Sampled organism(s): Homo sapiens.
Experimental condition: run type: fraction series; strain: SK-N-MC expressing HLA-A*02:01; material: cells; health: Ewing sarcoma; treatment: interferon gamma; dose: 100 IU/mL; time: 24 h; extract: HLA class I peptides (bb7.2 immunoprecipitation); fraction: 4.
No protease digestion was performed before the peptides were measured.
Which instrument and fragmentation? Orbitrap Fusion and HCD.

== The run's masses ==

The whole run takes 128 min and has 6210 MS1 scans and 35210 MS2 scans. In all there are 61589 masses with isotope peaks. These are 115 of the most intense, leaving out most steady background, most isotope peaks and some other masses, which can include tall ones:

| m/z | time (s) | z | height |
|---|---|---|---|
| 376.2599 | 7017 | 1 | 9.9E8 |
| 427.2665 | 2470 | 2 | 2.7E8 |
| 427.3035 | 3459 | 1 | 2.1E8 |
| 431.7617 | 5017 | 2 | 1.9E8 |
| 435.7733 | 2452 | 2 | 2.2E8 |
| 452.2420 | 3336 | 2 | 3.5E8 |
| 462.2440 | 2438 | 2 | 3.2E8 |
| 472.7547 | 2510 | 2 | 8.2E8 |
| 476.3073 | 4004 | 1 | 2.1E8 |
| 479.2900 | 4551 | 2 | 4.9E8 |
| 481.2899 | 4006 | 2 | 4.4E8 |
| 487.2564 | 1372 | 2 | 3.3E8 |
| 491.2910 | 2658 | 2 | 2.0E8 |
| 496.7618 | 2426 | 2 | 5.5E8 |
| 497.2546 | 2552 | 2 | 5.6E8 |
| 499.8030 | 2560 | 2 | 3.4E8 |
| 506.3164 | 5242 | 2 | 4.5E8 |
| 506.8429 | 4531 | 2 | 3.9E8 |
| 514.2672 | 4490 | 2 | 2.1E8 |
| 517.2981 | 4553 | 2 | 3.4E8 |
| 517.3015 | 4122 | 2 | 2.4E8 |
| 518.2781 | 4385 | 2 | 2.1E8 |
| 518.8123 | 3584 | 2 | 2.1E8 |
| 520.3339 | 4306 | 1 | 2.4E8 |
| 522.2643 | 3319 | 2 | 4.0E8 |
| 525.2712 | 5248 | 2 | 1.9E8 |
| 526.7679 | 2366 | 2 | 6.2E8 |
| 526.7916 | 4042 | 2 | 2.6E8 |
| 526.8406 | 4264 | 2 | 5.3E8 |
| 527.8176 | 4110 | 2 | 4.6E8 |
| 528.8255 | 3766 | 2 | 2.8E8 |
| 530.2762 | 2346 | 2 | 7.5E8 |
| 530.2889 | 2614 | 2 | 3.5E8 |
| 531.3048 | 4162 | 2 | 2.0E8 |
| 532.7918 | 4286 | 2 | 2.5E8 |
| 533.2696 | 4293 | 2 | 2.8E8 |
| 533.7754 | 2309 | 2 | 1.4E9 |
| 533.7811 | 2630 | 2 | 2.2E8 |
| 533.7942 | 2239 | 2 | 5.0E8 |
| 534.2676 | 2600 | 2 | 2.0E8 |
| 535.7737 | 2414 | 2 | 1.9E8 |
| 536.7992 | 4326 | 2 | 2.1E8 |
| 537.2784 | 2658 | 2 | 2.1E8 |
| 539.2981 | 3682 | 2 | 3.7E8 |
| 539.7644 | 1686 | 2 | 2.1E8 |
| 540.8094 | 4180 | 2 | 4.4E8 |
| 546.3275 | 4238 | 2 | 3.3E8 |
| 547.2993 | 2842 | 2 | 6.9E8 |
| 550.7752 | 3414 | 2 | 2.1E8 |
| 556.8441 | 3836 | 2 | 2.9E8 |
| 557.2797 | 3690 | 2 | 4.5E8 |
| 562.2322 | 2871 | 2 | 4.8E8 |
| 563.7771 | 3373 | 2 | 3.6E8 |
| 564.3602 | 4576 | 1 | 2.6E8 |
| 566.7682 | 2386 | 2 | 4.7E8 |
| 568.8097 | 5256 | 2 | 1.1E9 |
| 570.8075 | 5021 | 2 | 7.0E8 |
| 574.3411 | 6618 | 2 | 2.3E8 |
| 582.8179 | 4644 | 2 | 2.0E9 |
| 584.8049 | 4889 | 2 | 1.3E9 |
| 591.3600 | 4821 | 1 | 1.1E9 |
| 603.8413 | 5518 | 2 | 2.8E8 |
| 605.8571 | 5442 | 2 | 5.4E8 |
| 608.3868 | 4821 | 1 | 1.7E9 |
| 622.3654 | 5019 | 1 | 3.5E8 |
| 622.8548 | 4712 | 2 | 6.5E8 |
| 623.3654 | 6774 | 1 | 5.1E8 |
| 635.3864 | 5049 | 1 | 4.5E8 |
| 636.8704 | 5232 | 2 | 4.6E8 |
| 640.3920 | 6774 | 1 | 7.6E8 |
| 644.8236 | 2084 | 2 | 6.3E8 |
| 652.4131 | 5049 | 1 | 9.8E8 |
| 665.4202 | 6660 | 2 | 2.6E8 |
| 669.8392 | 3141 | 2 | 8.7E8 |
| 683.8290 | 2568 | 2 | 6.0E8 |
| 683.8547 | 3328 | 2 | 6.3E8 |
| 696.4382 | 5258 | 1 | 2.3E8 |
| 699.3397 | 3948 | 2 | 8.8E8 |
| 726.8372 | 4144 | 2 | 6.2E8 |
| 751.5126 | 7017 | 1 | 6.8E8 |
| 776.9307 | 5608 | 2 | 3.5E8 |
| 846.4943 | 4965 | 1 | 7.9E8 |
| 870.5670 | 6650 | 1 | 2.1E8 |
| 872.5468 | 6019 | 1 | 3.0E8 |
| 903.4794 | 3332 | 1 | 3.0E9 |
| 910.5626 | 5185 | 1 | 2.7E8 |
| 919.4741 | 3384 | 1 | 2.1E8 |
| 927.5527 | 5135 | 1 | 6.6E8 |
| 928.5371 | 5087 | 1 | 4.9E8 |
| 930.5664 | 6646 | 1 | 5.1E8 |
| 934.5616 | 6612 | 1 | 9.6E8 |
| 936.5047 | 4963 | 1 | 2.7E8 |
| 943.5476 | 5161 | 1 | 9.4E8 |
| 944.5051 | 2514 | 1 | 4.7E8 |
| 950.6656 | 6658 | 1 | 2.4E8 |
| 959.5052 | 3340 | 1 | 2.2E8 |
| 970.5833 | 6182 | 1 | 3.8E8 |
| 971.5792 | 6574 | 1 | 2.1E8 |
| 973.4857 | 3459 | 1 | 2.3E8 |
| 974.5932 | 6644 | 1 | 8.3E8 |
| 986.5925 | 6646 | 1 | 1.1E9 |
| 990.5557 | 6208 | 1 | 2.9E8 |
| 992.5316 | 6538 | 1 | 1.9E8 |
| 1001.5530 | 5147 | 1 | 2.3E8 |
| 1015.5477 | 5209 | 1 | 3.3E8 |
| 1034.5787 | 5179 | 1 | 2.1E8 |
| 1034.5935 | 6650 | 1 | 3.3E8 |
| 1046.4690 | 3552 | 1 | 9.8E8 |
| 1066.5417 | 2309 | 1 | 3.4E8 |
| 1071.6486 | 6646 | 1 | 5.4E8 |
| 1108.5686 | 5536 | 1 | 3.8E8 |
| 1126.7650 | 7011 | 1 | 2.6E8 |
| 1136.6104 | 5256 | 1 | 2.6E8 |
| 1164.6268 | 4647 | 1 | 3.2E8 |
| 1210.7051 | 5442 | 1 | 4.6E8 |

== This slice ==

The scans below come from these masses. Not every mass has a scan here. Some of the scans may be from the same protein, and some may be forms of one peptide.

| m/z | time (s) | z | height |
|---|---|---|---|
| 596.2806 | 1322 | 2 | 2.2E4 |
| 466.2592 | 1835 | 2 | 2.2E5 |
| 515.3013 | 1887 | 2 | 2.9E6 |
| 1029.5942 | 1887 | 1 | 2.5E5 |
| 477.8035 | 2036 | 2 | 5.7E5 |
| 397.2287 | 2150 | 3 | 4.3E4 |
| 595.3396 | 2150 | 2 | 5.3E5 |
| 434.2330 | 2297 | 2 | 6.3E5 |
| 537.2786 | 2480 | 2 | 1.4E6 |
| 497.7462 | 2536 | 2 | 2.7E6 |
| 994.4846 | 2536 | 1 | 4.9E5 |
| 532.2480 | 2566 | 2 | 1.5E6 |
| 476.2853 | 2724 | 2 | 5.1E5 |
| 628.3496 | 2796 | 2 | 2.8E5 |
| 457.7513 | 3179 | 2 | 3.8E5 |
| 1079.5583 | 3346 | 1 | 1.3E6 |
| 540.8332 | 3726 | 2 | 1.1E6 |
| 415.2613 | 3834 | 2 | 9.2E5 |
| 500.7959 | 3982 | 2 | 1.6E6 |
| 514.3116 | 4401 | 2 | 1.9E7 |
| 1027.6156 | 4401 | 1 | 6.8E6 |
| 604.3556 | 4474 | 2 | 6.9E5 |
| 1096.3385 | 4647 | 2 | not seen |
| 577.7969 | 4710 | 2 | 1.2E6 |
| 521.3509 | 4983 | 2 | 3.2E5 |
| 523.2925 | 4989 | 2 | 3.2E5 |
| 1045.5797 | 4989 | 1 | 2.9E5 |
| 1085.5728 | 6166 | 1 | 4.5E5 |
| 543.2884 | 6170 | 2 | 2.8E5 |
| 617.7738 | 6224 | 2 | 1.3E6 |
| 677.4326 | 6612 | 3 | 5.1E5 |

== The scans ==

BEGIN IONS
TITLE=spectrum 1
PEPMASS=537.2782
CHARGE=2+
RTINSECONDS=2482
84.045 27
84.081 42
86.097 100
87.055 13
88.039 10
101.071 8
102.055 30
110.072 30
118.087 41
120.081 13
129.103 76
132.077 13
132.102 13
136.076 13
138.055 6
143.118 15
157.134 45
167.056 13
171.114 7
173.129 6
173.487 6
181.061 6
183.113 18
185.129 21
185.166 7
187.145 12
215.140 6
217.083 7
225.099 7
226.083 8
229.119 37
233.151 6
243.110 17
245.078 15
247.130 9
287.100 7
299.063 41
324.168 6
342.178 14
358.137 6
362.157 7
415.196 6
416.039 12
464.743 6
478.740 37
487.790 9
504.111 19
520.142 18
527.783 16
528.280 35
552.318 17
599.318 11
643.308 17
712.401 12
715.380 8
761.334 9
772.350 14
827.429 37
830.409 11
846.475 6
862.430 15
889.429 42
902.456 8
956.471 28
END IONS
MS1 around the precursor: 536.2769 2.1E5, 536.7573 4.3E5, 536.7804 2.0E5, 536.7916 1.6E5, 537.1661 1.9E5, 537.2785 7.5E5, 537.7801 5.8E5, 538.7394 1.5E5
Candidates:
#1 ALKNGDLDEV (99%)
Assigned peaks: 84.045 [immonium E-H2O] | 84.081 [immonium K-NH3] | 86.097 [immonium L/I] | 87.055 [immonium N] | 88.039 [immonium D] | 102.055 [immonium E] | 118.087 [y1] | 157.134 [a2] | 185.129 [b2] | 229.119 [y2-H2O] | 247.130 [y2] | 287.100 [internal-NGD] | 362.157 [y3] | 415.196 [internal-KNGD] | 478.740 [b9^2+] | 599.318 [b6] | 712.401 [b7] | 761.334 [y7] | 827.429 [b8] | 889.429 [y8] | 956.471 [b9]

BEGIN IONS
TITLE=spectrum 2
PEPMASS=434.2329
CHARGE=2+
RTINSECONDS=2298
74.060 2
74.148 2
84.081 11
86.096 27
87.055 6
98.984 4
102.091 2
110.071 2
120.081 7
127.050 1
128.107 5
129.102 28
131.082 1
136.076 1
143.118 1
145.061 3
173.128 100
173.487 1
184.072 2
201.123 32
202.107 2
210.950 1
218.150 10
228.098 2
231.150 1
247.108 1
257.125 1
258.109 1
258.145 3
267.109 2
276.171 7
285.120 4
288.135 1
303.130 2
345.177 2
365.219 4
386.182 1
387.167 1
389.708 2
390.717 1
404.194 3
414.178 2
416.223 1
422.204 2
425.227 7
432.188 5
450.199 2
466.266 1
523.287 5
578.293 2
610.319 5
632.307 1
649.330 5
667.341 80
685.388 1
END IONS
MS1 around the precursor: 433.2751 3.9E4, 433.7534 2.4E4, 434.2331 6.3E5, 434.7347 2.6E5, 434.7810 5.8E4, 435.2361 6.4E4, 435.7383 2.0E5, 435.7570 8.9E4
Candidates:
#1 SLGSGTFKA (99%)
Assigned peaks: 74.060 [immonium T] | 84.081 [immonium K-NH3] | 86.096 [immonium L/I] | 120.081 [immonium F] | 127.050 [internal-GS-H2O] | 145.061 [internal-GS] | 173.128 [a2] | 201.123 [b2] | 218.150 [y2] | 258.145 [b3] | 276.171 [internal-FK] | 303.130 [internal-GSGT] | 345.177 [b4] | 365.219 [y3] | 389.708 [b8^2+] | 390.717 [y8^2+] | 425.227 [precursor-H2O^2+] | 466.266 [y4] | 523.287 [y5] | 610.319 [y6] | 632.307 [b7-H2O] | 649.330 [y7-H2O] | 667.341 [y7]

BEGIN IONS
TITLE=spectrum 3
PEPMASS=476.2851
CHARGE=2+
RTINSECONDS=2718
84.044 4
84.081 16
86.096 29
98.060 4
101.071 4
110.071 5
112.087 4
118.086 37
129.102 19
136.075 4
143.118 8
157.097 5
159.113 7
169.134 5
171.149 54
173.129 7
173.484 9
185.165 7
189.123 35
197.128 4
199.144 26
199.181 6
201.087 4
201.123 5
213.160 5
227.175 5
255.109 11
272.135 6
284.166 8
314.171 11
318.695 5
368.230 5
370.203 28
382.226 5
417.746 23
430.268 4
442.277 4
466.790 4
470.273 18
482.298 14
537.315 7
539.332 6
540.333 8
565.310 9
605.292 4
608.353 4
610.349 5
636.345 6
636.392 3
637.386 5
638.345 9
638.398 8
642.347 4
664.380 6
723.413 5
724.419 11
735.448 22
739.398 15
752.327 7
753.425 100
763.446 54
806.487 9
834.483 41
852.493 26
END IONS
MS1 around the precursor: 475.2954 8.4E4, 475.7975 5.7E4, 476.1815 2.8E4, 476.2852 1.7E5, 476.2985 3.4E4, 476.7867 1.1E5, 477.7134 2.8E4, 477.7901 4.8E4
Candidates:
#1 VVDRPPVAV (99%)
Assigned peaks: 112.087 [immonium R-NH3] | 118.086 [y1] | 169.134 [internal-PV-CO] | 171.149 [a2] | 189.123 [y2] | 197.128 [internal-PV] | 199.144 [b2] | 272.135 [internal-DR] | 284.166 [b5^2+] | 314.171 [b3] | 382.226 [b7^2+] | 417.746 [b8^2+] | 442.277 [a4] | 470.273 [b4] | 482.298 [y5] | 638.398 [y6] | 664.380 [b6] | 735.448 [a7] | 753.425 [y7] | 763.446 [b7] | 806.487 [a8] | 834.483 [b8] | 852.493 [y8]

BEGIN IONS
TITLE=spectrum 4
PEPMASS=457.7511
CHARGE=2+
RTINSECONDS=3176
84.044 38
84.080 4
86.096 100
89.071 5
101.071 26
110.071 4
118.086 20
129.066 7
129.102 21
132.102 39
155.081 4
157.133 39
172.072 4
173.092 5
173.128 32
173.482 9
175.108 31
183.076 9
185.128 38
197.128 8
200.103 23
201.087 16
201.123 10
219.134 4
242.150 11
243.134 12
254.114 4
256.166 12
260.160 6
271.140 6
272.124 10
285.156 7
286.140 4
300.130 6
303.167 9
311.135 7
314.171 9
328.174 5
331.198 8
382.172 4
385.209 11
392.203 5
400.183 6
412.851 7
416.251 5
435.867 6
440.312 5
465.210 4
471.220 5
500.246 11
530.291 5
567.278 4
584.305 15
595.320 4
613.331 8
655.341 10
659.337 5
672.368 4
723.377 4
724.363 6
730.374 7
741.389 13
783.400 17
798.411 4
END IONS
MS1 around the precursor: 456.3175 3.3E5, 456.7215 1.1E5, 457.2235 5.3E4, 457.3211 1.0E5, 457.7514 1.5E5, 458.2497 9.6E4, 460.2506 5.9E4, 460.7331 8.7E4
Candidates:
#1 ALAEAQAQL (99%)
Assigned peaks: 84.044 [immonium E-H2O] | 86.096 [immonium L/I] | 101.071 [immonium Q] | 132.102 [y1] | 157.133 [a2] | 173.092 [internal-AE-CO] | 183.076 [internal-AE-H2O] | 185.128 [b2] | 200.103 [internal-AQ] | 201.087 [internal-AE] | 242.150 [y2-H2O] | 243.134 [y2-NH3] | 254.114 [internal-AEA-H2O] | 256.166 [b3] | 260.160 [y2] | 271.140 [internal-AQA] | 272.124 [internal-AEA] | 314.171 [y3-NH3] | 331.198 [y3] | 385.209 [b4] | 400.183 [internal-AEAQ] | 530.291 [y5] | 567.278 [b6-NH3] | 584.305 [b6] | 655.341 [b7] | 659.337 [y6] | 730.374 [y7] | 783.400 [b8]

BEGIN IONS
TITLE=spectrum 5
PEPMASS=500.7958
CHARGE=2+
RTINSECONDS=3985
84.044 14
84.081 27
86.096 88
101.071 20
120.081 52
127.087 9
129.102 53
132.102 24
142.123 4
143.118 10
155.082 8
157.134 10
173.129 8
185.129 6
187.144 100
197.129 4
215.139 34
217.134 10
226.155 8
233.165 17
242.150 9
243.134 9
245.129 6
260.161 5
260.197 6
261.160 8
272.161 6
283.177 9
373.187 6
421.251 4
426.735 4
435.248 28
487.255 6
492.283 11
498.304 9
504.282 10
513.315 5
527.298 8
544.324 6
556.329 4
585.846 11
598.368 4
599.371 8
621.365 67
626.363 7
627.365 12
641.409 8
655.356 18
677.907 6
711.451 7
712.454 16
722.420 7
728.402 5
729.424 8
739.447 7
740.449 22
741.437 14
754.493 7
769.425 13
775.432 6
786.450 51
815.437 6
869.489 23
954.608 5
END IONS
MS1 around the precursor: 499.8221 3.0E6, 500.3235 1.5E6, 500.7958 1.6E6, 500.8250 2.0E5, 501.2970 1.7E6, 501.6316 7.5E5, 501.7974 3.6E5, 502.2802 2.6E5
Candidates:
#1 TLGPKPFQL (99%)
Assigned peaks: 84.044 [immonium Q-NH3] | 84.081 [immonium K-NH3] | 86.096 [immonium L/I] | 101.071 [immonium Q] | 120.081 [immonium F] | 127.087 [internal-GP-CO] | 132.102 [y1] | 155.082 [internal-GP] | 187.144 [a2] | 197.129 [b2-H2O] | 215.139 [b2] | 217.134 [internal-PF-CO] | 226.155 [internal-PK] | 242.150 [y2-H2O] | 243.134 [y2-NH3] | 245.129 [internal-PF] | 260.161 [y2] | 272.161 [b3] | 283.177 [internal-GPK] | 373.187 [internal-PFQ] | 426.735 [b8-NH3^2+] | 435.248 [b8^2+] | 487.255 [y4-NH3] | 492.283 [precursor-NH3^2+] | 504.282 [y4] | 729.424 [y6] | 741.437 [b7] | 769.425 [y7-NH3] | 786.450 [y7] | 869.489 [b8]

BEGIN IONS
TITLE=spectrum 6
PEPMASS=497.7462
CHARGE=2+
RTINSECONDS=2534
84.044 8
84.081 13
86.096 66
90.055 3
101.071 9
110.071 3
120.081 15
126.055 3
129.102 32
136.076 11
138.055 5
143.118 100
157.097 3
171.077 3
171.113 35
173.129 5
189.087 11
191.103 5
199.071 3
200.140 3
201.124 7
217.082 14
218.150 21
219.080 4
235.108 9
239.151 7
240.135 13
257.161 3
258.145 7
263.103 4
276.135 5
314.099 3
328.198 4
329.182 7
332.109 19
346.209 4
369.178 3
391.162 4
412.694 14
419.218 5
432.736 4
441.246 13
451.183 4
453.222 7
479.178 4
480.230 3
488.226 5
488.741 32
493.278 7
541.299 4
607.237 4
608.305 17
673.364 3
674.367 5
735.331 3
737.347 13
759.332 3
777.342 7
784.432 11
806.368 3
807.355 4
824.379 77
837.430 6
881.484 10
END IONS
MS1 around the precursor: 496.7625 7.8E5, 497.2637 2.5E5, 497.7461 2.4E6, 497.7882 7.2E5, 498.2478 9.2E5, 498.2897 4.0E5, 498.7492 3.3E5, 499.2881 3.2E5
Candidates:
#1 GLSEDFQKA (99%)
Assigned peaks: 84.044 [immonium E-H2O] | 84.081 [immonium K-NH3] | 86.096 [immonium L/I] | 90.055 [y1] | 101.071 [immonium Q] | 120.081 [immonium F] | 143.118 [a2] | 171.113 [b2] | 189.087 [internal-SE-CO] | 199.071 [internal-SE-H2O] | 200.140 [y2-H2O] | 201.124 [y2-NH3] | 217.082 [internal-SE] | 218.150 [y2] | 235.108 [internal-DF-CO] | 240.135 [b3-H2O] | 257.161 [internal-QK] | 258.145 [b3] | 263.103 [internal-DF] | 276.135 [internal-FQ] | 314.099 [internal-SED-H2O] | 328.198 [y3-H2O] | 329.182 [y3-NH3] | 332.109 [internal-SED] | 346.209 [y3] | 369.178 [y6^2+] | 391.162 [internal-DFQ] | 412.694 [y7^2+] | 453.222 [b8^2+] | 479.178 [internal-SEDF] | 488.741 [precursor-H2O^2+] | 493.278 [y4] | 608.305 [y5] | 737.347 [y6] | 759.332 [b7-H2O] | 777.342 [b7] | 806.368 [y7-H2O] | 807.355 [y7-NH3] | 824.379 [y7]

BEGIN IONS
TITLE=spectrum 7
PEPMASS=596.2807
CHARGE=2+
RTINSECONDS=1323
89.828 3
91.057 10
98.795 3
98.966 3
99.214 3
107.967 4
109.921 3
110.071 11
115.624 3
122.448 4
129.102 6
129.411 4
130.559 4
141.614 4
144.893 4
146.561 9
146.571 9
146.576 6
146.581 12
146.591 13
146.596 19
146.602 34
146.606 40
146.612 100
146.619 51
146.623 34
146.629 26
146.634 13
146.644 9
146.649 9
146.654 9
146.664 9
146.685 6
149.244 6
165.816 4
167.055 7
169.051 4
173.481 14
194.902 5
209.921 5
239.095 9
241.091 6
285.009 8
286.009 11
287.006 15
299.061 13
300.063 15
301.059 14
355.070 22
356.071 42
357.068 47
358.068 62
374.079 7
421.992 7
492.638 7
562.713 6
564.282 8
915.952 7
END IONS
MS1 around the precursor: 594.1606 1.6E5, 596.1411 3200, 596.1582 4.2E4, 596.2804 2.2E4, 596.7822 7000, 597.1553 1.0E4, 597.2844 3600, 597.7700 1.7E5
Candidates: unassigned

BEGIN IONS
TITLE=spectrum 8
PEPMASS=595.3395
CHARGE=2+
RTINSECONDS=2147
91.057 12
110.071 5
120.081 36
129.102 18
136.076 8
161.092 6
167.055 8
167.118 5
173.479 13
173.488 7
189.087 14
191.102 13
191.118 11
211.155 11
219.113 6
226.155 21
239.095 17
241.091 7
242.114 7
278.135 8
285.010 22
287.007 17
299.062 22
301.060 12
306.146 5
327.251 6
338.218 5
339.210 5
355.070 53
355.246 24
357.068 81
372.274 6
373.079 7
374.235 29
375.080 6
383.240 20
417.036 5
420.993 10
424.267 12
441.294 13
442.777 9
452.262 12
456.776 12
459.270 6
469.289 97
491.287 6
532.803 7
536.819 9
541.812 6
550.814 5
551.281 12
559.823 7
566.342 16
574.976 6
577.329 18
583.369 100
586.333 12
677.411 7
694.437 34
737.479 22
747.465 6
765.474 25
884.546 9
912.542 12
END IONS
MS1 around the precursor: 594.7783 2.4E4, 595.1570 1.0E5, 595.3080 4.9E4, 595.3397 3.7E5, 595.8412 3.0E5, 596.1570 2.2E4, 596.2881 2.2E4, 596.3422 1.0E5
Candidates:
#1 RVVNPKAFSTA (99%)
Assigned peaks: 120.081 [immonium F] | 191.102 [y2] | 278.135 [y3] | 306.146 [internal-AFS] | 327.251 [a3] | 338.218 [b3-NH3] | 339.210 [b6-NH3^2+] | 355.246 [b3] | 374.235 [b7-H2O^2+] | 383.240 [b7^2+] | 441.294 [a4] | 452.262 [b4-NH3] | 456.776 [b8^2+] | 469.289 [b4] | 491.287 [b9-H2O^2+] | 541.812 [b10-H2O^2+] | 550.814 [b10^2+] | 566.342 [b5] | 586.333 [precursor-H2O^2+] | 677.411 [b6-NH3] | 694.437 [b6] | 737.479 [a7] | 747.465 [b7-H2O] | 765.474 [b7] | 884.546 [a8] | 912.542 [b8]

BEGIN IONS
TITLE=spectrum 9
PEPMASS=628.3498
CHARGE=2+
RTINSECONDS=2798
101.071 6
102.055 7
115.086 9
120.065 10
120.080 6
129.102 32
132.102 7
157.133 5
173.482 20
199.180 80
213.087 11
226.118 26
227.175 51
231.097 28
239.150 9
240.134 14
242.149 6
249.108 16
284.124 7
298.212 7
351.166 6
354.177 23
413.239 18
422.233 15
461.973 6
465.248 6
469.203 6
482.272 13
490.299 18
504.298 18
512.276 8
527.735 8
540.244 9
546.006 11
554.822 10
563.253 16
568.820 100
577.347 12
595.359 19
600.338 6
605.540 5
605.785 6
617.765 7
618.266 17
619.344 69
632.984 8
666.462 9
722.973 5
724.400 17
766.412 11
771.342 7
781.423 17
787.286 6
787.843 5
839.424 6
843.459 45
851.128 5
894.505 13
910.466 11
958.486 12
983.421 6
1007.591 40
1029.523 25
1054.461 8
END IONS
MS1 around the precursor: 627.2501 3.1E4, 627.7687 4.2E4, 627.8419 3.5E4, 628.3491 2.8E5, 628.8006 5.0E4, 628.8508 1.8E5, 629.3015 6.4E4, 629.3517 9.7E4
Candidates:
#1 LLADPQQKIET (99%)
Assigned peaks: 101.071 [immonium Q] | 102.055 [y1-H2O] | 120.065 [y1] | 199.180 [a2] | 213.087 [internal-DP] | 226.118 [internal-PQ] | 227.175 [b2] | 231.097 [y2-H2O] | 249.108 [y2] | 284.124 [internal-ADP] | 298.212 [b3] | 354.177 [internal-PQQ] | 413.239 [b4] | 422.233 [y7^2+] | 469.203 [internal-DPQQ] | 482.272 [internal-PQQK] | 504.298 [b9^2+] | 568.820 [b10^2+] | 595.359 [internal-PQQKI] | 600.338 [y5-H2O] | 619.344 [precursor-H2O^2+] | 724.400 [internal-PQQKIE] | 766.412 [b7] | 843.459 [y7] | 894.505 [b8] | 958.486 [y8] | 1007.591 [b9] | 1029.523 [y9]

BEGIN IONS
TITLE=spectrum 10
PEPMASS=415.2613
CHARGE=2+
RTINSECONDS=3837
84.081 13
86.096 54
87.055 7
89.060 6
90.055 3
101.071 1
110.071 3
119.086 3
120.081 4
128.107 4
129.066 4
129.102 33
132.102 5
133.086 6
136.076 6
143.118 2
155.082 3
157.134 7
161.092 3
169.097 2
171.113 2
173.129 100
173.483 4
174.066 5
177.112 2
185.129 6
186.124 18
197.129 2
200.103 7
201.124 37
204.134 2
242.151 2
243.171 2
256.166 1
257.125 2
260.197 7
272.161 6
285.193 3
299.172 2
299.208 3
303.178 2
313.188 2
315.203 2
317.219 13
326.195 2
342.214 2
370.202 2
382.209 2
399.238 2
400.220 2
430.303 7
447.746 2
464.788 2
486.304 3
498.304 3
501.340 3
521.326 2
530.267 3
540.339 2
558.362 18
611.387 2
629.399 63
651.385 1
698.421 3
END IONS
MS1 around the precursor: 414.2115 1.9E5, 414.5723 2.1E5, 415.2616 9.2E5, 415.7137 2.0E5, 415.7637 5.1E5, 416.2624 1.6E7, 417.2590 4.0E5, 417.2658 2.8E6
Candidates:
#1 SLAGALGKL (99%)
Assigned peaks: 84.081 [immonium K-NH3] | 86.096 [immonium L/I] | 101.071 [internal-AG-CO] | 129.066 [internal-AG] | 132.102 [y1] | 143.118 [internal-LG-CO] | 157.134 [internal-LA-CO] | 171.113 [internal-LG] | 173.129 [a2] | 185.129 [internal-LA] | 186.124 [internal-GK] | 200.103 [internal-AGA] | 201.124 [b2] | 242.151 [internal-LAG] | 243.171 [y2-NH3] | 260.197 [y2] | 272.161 [b3] | 299.172 [internal-GALG] | 299.208 [y3-H2O] | 313.188 [internal-LAGA] | 315.203 [y7^2+] | 317.219 [y3] | 382.209 [b5-H2O] | 400.220 [b5] | 430.303 [y4] | 501.340 [y5] | 558.362 [y6] | 629.399 [y7] | 698.421 [b8]

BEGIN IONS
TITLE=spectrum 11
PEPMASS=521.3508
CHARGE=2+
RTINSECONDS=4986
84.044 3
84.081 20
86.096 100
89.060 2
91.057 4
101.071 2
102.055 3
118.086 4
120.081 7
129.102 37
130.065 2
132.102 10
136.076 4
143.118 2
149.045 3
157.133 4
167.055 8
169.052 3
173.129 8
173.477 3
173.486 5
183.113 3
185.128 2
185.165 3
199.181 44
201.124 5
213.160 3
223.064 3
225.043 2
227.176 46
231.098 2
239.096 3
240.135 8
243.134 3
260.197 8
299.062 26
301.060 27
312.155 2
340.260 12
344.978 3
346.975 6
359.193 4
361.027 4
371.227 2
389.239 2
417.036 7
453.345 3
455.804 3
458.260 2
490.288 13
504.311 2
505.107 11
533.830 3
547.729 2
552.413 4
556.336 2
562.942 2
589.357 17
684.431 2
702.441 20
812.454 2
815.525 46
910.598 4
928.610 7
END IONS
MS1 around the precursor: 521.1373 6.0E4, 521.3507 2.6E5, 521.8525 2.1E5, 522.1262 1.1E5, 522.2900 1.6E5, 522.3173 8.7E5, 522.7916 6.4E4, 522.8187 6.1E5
Candidates:
#1 ILLLVTEKL (99%)
Assigned peaks: 84.044 [immonium E-H2O] | 84.081 [immonium K-NH3] | 86.096 [immonium L/I] | 102.055 [immonium E] | 132.102 [y1] | 173.129 [internal-VT-CO] | 183.113 [internal-VT-H2O] | 185.165 [internal-LV-CO] | 199.181 [a2] | 201.124 [internal-VT] | 213.160 [internal-LV] | 227.176 [b2] | 231.098 [internal-TE] | 260.197 [y2] | 340.260 [b3] | 359.193 [internal-TEK] | 371.227 [y3-H2O] | 389.239 [y3] | 453.345 [b4] | 455.804 [b8^2+] | 458.260 [internal-VTEK] | 490.288 [y4] | 552.413 [b5] | 589.357 [y5] | 684.431 [y6-H2O] | 702.441 [y6] | 815.525 [y7] | 910.598 [b8] | 928.610 [y8]

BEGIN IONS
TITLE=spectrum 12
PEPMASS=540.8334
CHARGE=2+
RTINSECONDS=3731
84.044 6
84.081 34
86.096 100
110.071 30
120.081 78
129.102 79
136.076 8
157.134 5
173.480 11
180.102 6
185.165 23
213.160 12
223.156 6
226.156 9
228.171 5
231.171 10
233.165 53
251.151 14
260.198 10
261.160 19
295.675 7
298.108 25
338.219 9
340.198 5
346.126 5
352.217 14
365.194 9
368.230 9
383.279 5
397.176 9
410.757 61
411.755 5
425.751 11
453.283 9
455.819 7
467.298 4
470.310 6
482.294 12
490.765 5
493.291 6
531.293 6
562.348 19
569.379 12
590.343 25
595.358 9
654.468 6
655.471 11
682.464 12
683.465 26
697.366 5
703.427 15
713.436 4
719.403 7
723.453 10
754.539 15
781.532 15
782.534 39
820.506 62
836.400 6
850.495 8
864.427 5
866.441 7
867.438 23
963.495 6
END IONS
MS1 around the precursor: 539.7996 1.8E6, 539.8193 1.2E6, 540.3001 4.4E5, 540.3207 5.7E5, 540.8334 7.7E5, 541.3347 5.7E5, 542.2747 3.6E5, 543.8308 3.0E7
Candidates:
#1 FLPKNLHLV (99%)
Assigned peaks: 84.081 [immonium K-NH3] | 86.096 [immonium L/I] | 110.071 [immonium H] | 120.081 [immonium F] | 213.160 [y2-H2O] | 223.156 [internal-LH-CO] | 226.156 [internal-PK] | 231.171 [y2] | 233.165 [a2] | 251.151 [internal-LH] | 261.160 [b2] | 340.198 [internal-PKN] | 365.194 [internal-NLH] | 368.230 [y3] | 410.757 [y7^2+] | 425.751 [b7^2+] | 453.283 [internal-LPKN] | 467.298 [y8^2+] | 482.294 [b8^2+] | 493.291 [internal-KNLH] | 590.343 [internal-PKNLH] | 595.358 [y5] | 703.427 [internal-PKNLHL] | 713.436 [b6] | 723.453 [y6] | 820.506 [y7] | 850.495 [b7]

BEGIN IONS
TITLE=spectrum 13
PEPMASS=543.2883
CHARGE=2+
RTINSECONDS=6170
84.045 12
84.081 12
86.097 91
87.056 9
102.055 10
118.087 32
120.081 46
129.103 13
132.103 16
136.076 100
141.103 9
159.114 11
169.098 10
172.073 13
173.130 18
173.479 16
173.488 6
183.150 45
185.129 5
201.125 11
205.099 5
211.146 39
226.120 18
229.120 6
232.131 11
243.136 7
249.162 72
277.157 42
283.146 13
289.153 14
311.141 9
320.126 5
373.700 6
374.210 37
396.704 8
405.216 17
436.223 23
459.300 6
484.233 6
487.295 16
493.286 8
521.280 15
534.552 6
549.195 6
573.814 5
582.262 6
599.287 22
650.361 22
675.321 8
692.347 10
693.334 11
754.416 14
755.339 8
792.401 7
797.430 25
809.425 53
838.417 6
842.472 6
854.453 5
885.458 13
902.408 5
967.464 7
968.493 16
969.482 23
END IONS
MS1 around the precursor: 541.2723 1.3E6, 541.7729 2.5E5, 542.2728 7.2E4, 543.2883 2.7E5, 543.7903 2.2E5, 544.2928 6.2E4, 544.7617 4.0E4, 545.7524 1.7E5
Candidates:
#1 YLPIYFGNV (99%)
Assigned peaks: 86.097 [immonium L/I] | 87.056 [immonium N] | 118.087 [y1] | 120.081 [immonium F] | 136.076 [immonium Y] | 172.073 [internal-GN] | 183.150 [internal-LP-CO] | 205.099 [internal-FG] | 211.146 [internal-LP] | 232.131 [y2] | 249.162 [a2] | 277.157 [b2] | 283.146 [internal-YF-CO] | 289.153 [y3] | 311.141 [internal-YF] | 374.210 [b3] | 436.223 [y4] | 459.300 [a4] | 487.295 [b4] | 521.280 [internal-PIYF] | 582.262 [y5-NH3] | 599.287 [y5] | 650.361 [b5] | 692.347 [internal-PIYFGN] | 792.401 [y7-NH3] | 797.430 [b6] | 809.425 [y7] | 854.453 [b7] | 968.493 [b8]

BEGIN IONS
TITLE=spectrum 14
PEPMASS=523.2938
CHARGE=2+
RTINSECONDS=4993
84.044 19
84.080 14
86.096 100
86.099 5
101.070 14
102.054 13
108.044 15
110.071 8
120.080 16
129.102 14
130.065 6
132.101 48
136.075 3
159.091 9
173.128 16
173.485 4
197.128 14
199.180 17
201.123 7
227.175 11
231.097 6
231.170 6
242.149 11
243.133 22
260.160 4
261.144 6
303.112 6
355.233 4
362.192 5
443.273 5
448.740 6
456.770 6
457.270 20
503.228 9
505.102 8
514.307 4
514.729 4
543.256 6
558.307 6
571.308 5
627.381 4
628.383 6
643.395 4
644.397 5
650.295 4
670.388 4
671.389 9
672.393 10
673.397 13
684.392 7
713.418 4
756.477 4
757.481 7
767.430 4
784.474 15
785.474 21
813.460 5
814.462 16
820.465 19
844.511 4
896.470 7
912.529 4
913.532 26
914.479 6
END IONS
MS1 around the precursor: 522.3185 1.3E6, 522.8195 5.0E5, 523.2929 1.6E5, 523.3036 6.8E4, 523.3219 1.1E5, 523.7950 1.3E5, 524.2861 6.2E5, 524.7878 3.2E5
Candidates:
#1 LLQSELTEL (85%)
Assigned peaks: 84.044 [immonium E-H2O] | 86.096 [immonium L/I] | 101.070 [immonium Q] | 102.054 [immonium E] | 132.101 [y1] | 199.180 [a2] | 227.175 [b2] | 243.133 [y2-H2O] | 261.144 [y2] | 355.233 [b3] | 362.192 [y3] | 571.308 [b5] | 684.392 [b6] | 767.430 [b7-H2O] | 896.470 [b8-H2O] | 914.479 [b8]

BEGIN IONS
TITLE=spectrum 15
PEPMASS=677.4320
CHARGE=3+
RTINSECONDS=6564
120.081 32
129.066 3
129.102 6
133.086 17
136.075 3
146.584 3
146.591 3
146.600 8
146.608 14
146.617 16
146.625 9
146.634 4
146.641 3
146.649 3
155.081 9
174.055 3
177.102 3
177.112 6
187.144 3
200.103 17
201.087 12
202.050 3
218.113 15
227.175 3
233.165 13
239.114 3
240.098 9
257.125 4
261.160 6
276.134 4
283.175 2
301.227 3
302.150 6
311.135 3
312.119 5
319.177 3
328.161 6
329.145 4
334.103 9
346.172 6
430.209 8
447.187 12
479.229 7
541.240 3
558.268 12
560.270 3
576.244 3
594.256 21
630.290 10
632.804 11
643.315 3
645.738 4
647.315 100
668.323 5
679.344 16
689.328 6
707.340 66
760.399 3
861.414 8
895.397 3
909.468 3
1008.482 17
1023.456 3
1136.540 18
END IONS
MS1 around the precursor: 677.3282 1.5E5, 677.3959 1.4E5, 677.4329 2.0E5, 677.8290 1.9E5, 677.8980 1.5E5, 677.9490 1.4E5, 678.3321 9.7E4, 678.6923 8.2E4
Candidates: none found

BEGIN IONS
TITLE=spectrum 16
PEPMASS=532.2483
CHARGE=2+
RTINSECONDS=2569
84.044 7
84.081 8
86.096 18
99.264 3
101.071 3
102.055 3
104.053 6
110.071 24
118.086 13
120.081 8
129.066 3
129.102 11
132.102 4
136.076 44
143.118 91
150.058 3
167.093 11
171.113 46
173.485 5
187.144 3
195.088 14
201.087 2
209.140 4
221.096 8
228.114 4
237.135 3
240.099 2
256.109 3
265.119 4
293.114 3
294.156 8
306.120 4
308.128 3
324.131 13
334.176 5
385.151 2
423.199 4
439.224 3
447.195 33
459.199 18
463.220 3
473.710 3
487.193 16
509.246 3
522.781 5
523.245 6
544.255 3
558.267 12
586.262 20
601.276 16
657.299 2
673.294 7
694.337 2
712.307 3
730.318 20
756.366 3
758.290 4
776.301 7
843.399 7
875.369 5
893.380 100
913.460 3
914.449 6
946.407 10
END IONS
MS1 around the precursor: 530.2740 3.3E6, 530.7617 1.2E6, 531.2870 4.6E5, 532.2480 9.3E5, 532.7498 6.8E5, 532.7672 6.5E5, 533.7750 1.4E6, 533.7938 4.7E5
Candidates:
#1 AVYEGHVSCV (99%)
Assigned peaks: 84.044 [immonium E-H2O] | 102.055 [immonium E] | 110.071 [immonium H] | 118.086 [y1] | 136.076 [immonium Y] | 143.118 [a2] | 167.093 [internal-GH-CO] | 171.113 [b2] | 195.088 [internal-GH] | 209.140 [internal-HV-CO] | 221.096 [y2] | 237.135 [internal-HV] | 265.119 [internal-YE-CO] | 293.114 [internal-YE] | 294.156 [internal-GHV] | 306.120 [internal-EGH-H2O] | 308.128 [y3] | 324.131 [internal-EGH] | 334.176 [b3] | 423.199 [internal-EGHV] | 447.195 [y8^2+] | 463.220 [b4] | 473.710 [b9^2+] | 487.193 [internal-YEGH] | 523.245 [precursor-H2O^2+] | 544.255 [y5] | 601.276 [y6] | 657.299 [b6] | 712.307 [y7-H2O] | 730.318 [y7] | 756.366 [b7] | 843.399 [b8] | 875.369 [y8-H2O] | 893.380 [y8] | 946.407 [b9]

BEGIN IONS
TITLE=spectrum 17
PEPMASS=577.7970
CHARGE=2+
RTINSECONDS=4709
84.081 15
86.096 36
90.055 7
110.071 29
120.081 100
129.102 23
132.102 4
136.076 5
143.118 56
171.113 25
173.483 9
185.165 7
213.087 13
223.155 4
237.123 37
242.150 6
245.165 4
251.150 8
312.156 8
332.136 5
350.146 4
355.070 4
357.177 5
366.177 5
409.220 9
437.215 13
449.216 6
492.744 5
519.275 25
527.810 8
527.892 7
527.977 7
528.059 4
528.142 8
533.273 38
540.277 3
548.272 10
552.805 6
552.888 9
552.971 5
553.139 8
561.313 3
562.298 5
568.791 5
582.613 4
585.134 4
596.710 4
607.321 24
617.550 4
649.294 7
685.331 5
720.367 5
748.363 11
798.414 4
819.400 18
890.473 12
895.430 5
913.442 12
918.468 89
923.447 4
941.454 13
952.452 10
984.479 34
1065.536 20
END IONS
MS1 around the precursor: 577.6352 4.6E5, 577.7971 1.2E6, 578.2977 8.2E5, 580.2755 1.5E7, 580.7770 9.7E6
Candidates:
#1 GLADLHPDVFA (99%)
Assigned peaks: 86.096 [immonium L/I] | 90.055 [y1] | 110.071 [immonium H] | 120.081 [immonium F] | 143.118 [a2] | 171.113 [b2] | 213.087 [internal-PD] | 223.155 [internal-LH-CO] | 237.123 [y2] | 242.150 [b3] | 251.150 [internal-LH] | 312.156 [internal-PDV] | 350.146 [internal-HPD] | 357.177 [b4] | 366.177 [internal-DLH] | 437.215 [internal-ADLH] | 449.216 [internal-HPDV] | 492.744 [y9^2+] | 533.273 [b10^2+] | 540.277 [y10-H2O^2+] | 548.272 [y5] | 568.791 [precursor-H2O^2+] | 607.321 [b6] | 685.331 [y6] | 798.414 [y7] | 819.400 [b8] | 890.473 [a9] | 895.430 [y8-H2O] | 913.442 [y8] | 918.468 [b9] | 984.479 [y9] | 1065.536 [b10]

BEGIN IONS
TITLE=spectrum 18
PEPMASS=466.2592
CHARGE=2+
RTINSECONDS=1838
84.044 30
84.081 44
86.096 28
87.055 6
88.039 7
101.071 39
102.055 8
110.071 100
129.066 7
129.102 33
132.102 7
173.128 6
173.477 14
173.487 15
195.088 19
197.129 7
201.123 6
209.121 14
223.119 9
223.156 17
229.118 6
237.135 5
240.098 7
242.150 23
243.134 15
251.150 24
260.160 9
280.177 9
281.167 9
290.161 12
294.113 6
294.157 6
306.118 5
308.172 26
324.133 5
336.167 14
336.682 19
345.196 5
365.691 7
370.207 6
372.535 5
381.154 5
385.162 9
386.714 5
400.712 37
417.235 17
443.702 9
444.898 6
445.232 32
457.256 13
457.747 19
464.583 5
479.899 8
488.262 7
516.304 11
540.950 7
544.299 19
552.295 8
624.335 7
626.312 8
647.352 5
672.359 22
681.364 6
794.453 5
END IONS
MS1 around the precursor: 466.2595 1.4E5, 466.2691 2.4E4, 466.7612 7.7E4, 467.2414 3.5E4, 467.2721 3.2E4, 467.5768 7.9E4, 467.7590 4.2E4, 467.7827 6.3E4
Candidates:
#1 HLGHVQQL (99%)
Assigned peaks: 84.044 [immonium Q-NH3] | 86.096 [immonium L/I] | 101.071 [immonium Q] | 110.071 [immonium H] | 132.102 [y1] | 195.088 [internal-GH] | 223.119 [b4^2+] | 223.156 [a2] | 237.135 [internal-HV] | 242.150 [y2-H2O] | 243.134 [y2-NH3] | 251.150 [b2] | 260.160 [y2] | 280.177 [a3] | 290.161 [b3-H2O] | 294.157 [internal-GHV] | 308.172 [b3] | 336.682 [b6^2+] | 370.207 [y3-H2O] | 400.712 [b7^2+] | 417.235 [a4] | 445.232 [b4] | 457.256 [precursor-H2O^2+] | 457.747 [precursor-NH3^2+] | 516.304 [a5] | 544.299 [b5] | 672.359 [b6] | 681.364 [y6] | 794.453 [y7]

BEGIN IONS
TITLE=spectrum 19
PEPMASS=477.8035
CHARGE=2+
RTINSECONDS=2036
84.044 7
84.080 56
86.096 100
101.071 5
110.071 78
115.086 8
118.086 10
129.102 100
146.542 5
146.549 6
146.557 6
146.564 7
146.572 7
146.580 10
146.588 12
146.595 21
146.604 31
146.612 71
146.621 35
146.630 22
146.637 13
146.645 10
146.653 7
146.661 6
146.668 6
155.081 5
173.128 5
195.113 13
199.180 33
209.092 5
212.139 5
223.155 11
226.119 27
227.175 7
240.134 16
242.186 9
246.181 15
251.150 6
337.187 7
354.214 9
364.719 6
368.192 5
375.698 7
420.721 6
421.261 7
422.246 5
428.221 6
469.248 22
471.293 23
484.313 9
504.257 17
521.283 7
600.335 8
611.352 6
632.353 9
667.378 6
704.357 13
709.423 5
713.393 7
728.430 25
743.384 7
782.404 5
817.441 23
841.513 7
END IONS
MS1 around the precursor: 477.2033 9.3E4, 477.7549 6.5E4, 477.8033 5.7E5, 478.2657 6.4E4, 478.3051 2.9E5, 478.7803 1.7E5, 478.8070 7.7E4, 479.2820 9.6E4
Candidates:
#1 LLKEPQKV (99%)
Assigned peaks: 84.044 [immonium E-H2O] | 84.080 [immonium K-NH3] | 86.096 [immonium L/I] | 101.071 [immonium Q] | 118.086 [y1] | 199.180 [a2] | 227.175 [b2] | 246.181 [y2] | 354.214 [internal-PQK] | 364.719 [y6^2+] | 421.261 [y7^2+] | 471.293 [y4] | 484.313 [b4] | 600.335 [y5] | 709.423 [b6] | 728.430 [y6] | 841.513 [y7]

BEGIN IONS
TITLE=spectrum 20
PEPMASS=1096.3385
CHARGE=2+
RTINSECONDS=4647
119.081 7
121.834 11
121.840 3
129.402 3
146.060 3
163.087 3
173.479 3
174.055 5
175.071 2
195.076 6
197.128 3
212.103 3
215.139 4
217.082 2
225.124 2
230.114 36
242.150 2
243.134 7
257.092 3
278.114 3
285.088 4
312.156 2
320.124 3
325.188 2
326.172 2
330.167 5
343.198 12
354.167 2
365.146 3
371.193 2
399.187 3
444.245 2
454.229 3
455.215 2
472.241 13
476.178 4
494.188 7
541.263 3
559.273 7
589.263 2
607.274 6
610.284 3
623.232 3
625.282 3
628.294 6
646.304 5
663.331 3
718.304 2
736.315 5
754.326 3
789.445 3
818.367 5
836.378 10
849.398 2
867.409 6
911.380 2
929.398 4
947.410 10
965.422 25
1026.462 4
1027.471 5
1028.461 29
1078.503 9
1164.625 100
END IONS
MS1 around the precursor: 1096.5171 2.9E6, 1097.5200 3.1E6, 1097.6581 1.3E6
Candidates: not identified

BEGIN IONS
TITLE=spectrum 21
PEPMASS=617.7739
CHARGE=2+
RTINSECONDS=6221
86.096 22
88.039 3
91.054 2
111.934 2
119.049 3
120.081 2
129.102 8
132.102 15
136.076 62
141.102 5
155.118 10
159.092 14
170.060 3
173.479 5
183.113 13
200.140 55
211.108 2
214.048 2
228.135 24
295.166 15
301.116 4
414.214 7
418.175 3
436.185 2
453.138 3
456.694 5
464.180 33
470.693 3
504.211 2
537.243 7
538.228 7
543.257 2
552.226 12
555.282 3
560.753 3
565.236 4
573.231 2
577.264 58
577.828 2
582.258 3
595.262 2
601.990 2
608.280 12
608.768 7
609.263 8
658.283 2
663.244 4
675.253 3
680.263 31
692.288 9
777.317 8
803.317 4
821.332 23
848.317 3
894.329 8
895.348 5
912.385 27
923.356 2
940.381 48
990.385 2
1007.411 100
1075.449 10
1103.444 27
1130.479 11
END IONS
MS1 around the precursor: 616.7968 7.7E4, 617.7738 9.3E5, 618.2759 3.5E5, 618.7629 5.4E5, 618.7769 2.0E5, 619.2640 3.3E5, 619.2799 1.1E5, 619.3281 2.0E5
Candidates: no peptide assigned

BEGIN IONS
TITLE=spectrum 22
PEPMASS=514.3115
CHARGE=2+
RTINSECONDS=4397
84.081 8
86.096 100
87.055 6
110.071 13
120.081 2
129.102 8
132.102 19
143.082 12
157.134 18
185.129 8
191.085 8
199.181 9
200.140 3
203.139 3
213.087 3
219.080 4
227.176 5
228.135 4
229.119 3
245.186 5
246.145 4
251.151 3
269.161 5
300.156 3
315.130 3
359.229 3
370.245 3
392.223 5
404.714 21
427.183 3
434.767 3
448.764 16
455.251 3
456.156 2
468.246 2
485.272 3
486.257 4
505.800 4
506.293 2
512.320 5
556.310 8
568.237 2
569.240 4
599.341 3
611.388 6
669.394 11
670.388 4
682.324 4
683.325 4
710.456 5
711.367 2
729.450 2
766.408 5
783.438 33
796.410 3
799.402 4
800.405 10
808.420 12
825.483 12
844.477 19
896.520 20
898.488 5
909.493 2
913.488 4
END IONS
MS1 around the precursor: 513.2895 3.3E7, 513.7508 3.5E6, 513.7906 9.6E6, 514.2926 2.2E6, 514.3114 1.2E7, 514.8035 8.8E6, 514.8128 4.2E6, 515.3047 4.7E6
Candidates:
#1 KLQDAINIL (98%)
Assigned peaks: 84.081 [immonium K-NH3] | 86.096 [immonium L/I] | 87.055 [immonium N] | 132.102 [y1] | 157.134 [internal-AI-CO] | 185.129 [internal-AI] | 200.140 [internal-IN-CO] | 227.176 [y2-H2O] | 228.135 [internal-IN] | 245.186 [y2] | 300.156 [internal-DAI] | 315.130 [internal-QDA] | 359.229 [y3] | 370.245 [b3] | 392.223 [b7^2+] | 448.764 [b8^2+] | 468.246 [b4-NH3] | 485.272 [b4] | 505.800 [precursor-NH3^2+] | 556.310 [b5] | 669.394 [b6] | 766.408 [b7-NH3] | 783.438 [b7] | 896.520 [b8]

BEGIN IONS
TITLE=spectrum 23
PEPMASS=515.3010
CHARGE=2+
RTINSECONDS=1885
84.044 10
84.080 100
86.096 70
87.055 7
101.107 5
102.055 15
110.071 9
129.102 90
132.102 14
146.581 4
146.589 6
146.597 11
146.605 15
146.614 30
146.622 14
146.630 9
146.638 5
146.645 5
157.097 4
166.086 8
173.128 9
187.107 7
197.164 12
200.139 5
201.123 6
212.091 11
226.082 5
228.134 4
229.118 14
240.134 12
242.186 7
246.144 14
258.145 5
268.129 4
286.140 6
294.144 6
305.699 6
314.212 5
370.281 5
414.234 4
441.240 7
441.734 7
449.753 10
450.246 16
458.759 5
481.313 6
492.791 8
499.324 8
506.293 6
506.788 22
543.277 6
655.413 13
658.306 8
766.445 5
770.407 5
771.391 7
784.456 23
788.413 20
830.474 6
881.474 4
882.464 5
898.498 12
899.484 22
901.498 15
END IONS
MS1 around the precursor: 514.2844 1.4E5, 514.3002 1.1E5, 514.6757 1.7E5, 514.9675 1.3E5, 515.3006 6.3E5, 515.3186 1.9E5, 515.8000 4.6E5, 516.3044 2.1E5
Candidates:
#1 KIKEGVENL (99%)
Assigned peaks: 84.044 [immonium E-H2O] | 84.080 [immonium K-NH3] | 86.096 [immonium L/I] | 87.055 [immonium N] | 101.107 [a1] | 102.055 [immonium E] | 132.102 [y1] | 228.134 [y2-H2O] | 229.118 [y2-NH3] | 242.186 [b2] | 246.144 [y2] | 268.129 [internal-EGV-H2O] | 286.140 [internal-EGV] | 370.281 [b3] | 414.234 [internal-KEGV] | 441.240 [b8-NH3^2+] | 449.753 [b8^2+] | 481.313 [b4-H2O] | 499.324 [b4] | 506.293 [precursor-H2O^2+] | 506.788 [precursor-NH3^2+] | 655.413 [b6] | 766.445 [b7-H2O] | 770.407 [y7-H2O] | 771.391 [y7-NH3] | 784.456 [b7] | 788.413 [y7] | 881.474 [b8-NH3] | 898.498 [b8] | 901.498 [y8]

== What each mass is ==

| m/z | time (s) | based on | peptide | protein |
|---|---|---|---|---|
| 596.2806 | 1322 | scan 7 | not assigned | - |
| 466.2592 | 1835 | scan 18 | HLGHVQQL | PKN3 |
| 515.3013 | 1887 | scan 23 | KIKEGVENL | PKN3 |
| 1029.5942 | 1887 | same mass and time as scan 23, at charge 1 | KIKEGVENL | PKN3 |
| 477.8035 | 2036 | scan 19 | LLKEPQKV | NCDN |
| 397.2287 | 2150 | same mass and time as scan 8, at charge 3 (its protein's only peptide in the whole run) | RVVNPKAFSTA | MMADHC (rests on one peptide) |
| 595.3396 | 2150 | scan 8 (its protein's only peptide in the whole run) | RVVNPKAFSTA | MMADHC (rests on one peptide) |
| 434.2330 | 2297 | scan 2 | SLGSGTFKA | CIC |
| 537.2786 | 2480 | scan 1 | ALKNGDLDEV | MTPN |
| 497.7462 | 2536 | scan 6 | GLSEDFQKA | NCDN |
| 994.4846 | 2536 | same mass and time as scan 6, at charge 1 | GLSEDFQKA | NCDN |
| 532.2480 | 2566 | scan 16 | AVYEGHVSCV | MTPN |
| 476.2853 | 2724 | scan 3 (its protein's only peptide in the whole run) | VVDRPPVAV | ZDBF2 (rests on one peptide) |
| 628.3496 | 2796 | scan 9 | LLADPQQKIET | NOL11 |
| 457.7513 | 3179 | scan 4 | ALAEAQAQL | PKN3 |
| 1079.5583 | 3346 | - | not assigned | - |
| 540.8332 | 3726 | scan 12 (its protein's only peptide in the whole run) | FLPKNLHLV | ABHD6 (rests on one peptide) |
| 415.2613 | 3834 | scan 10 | SLAGALGKL | NOL11 |
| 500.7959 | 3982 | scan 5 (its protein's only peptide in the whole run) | TLGPKPFQL | KMT2C (rests on one peptide) |
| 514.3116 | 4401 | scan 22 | KLQDAINIL | LRPPRC |
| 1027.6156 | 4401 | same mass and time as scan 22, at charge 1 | KLQDAINIL | LRPPRC |
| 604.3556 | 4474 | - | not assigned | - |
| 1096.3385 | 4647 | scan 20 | not assigned | - |
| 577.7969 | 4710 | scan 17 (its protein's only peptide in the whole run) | GLADLHPDVFA | MRPL4 (rests on one peptide) |
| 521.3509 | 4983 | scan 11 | ILLLVTEKL | LRPPRC |
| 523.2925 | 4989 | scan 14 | LLQSELTEL | - |
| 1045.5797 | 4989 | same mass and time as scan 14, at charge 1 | LLQSELTEL | - |
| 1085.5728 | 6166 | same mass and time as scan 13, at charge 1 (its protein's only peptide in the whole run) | YLPIYFGNV | MED23 (rests on one peptide) |
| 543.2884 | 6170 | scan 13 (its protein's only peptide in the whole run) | YLPIYFGNV | MED23 (rests on one peptide) |
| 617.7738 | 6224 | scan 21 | not assigned | - |
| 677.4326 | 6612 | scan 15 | not assigned | - |

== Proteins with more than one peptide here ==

- Scans 1 and 16: 2 peptides of Myotrophin (MTPN, P58546). These scans cover residues 9-18 and 75-84 of its 118 residues.
- Scans 4, 18 and 23: 3 peptides of Serine/threonine-protein kinase N3 (PKN3, Q6P5Z2). These scans cover residues 32-40, 49-56 and 214-222 of its 889 residues.
- Scans 6 and 19: 2 peptides of Neurochondrin (NCDN, Q9UBB6). These scans cover residues 224-232 and 355-362 of its 729 residues.
- Scans 9 and 10: 2 peptides of Nucleolar protein 11 (NOL11, Q9H8H0). These scans cover residues 135-145 and 337-345 of its 719 residues.
- Scans 11 and 22: 2 peptides of Leucine-rich PPR motif-containing protein, mitochondrial (LRPPRC, P42704). These scans cover residues 342-350 and 763-771 of its 1394 residues.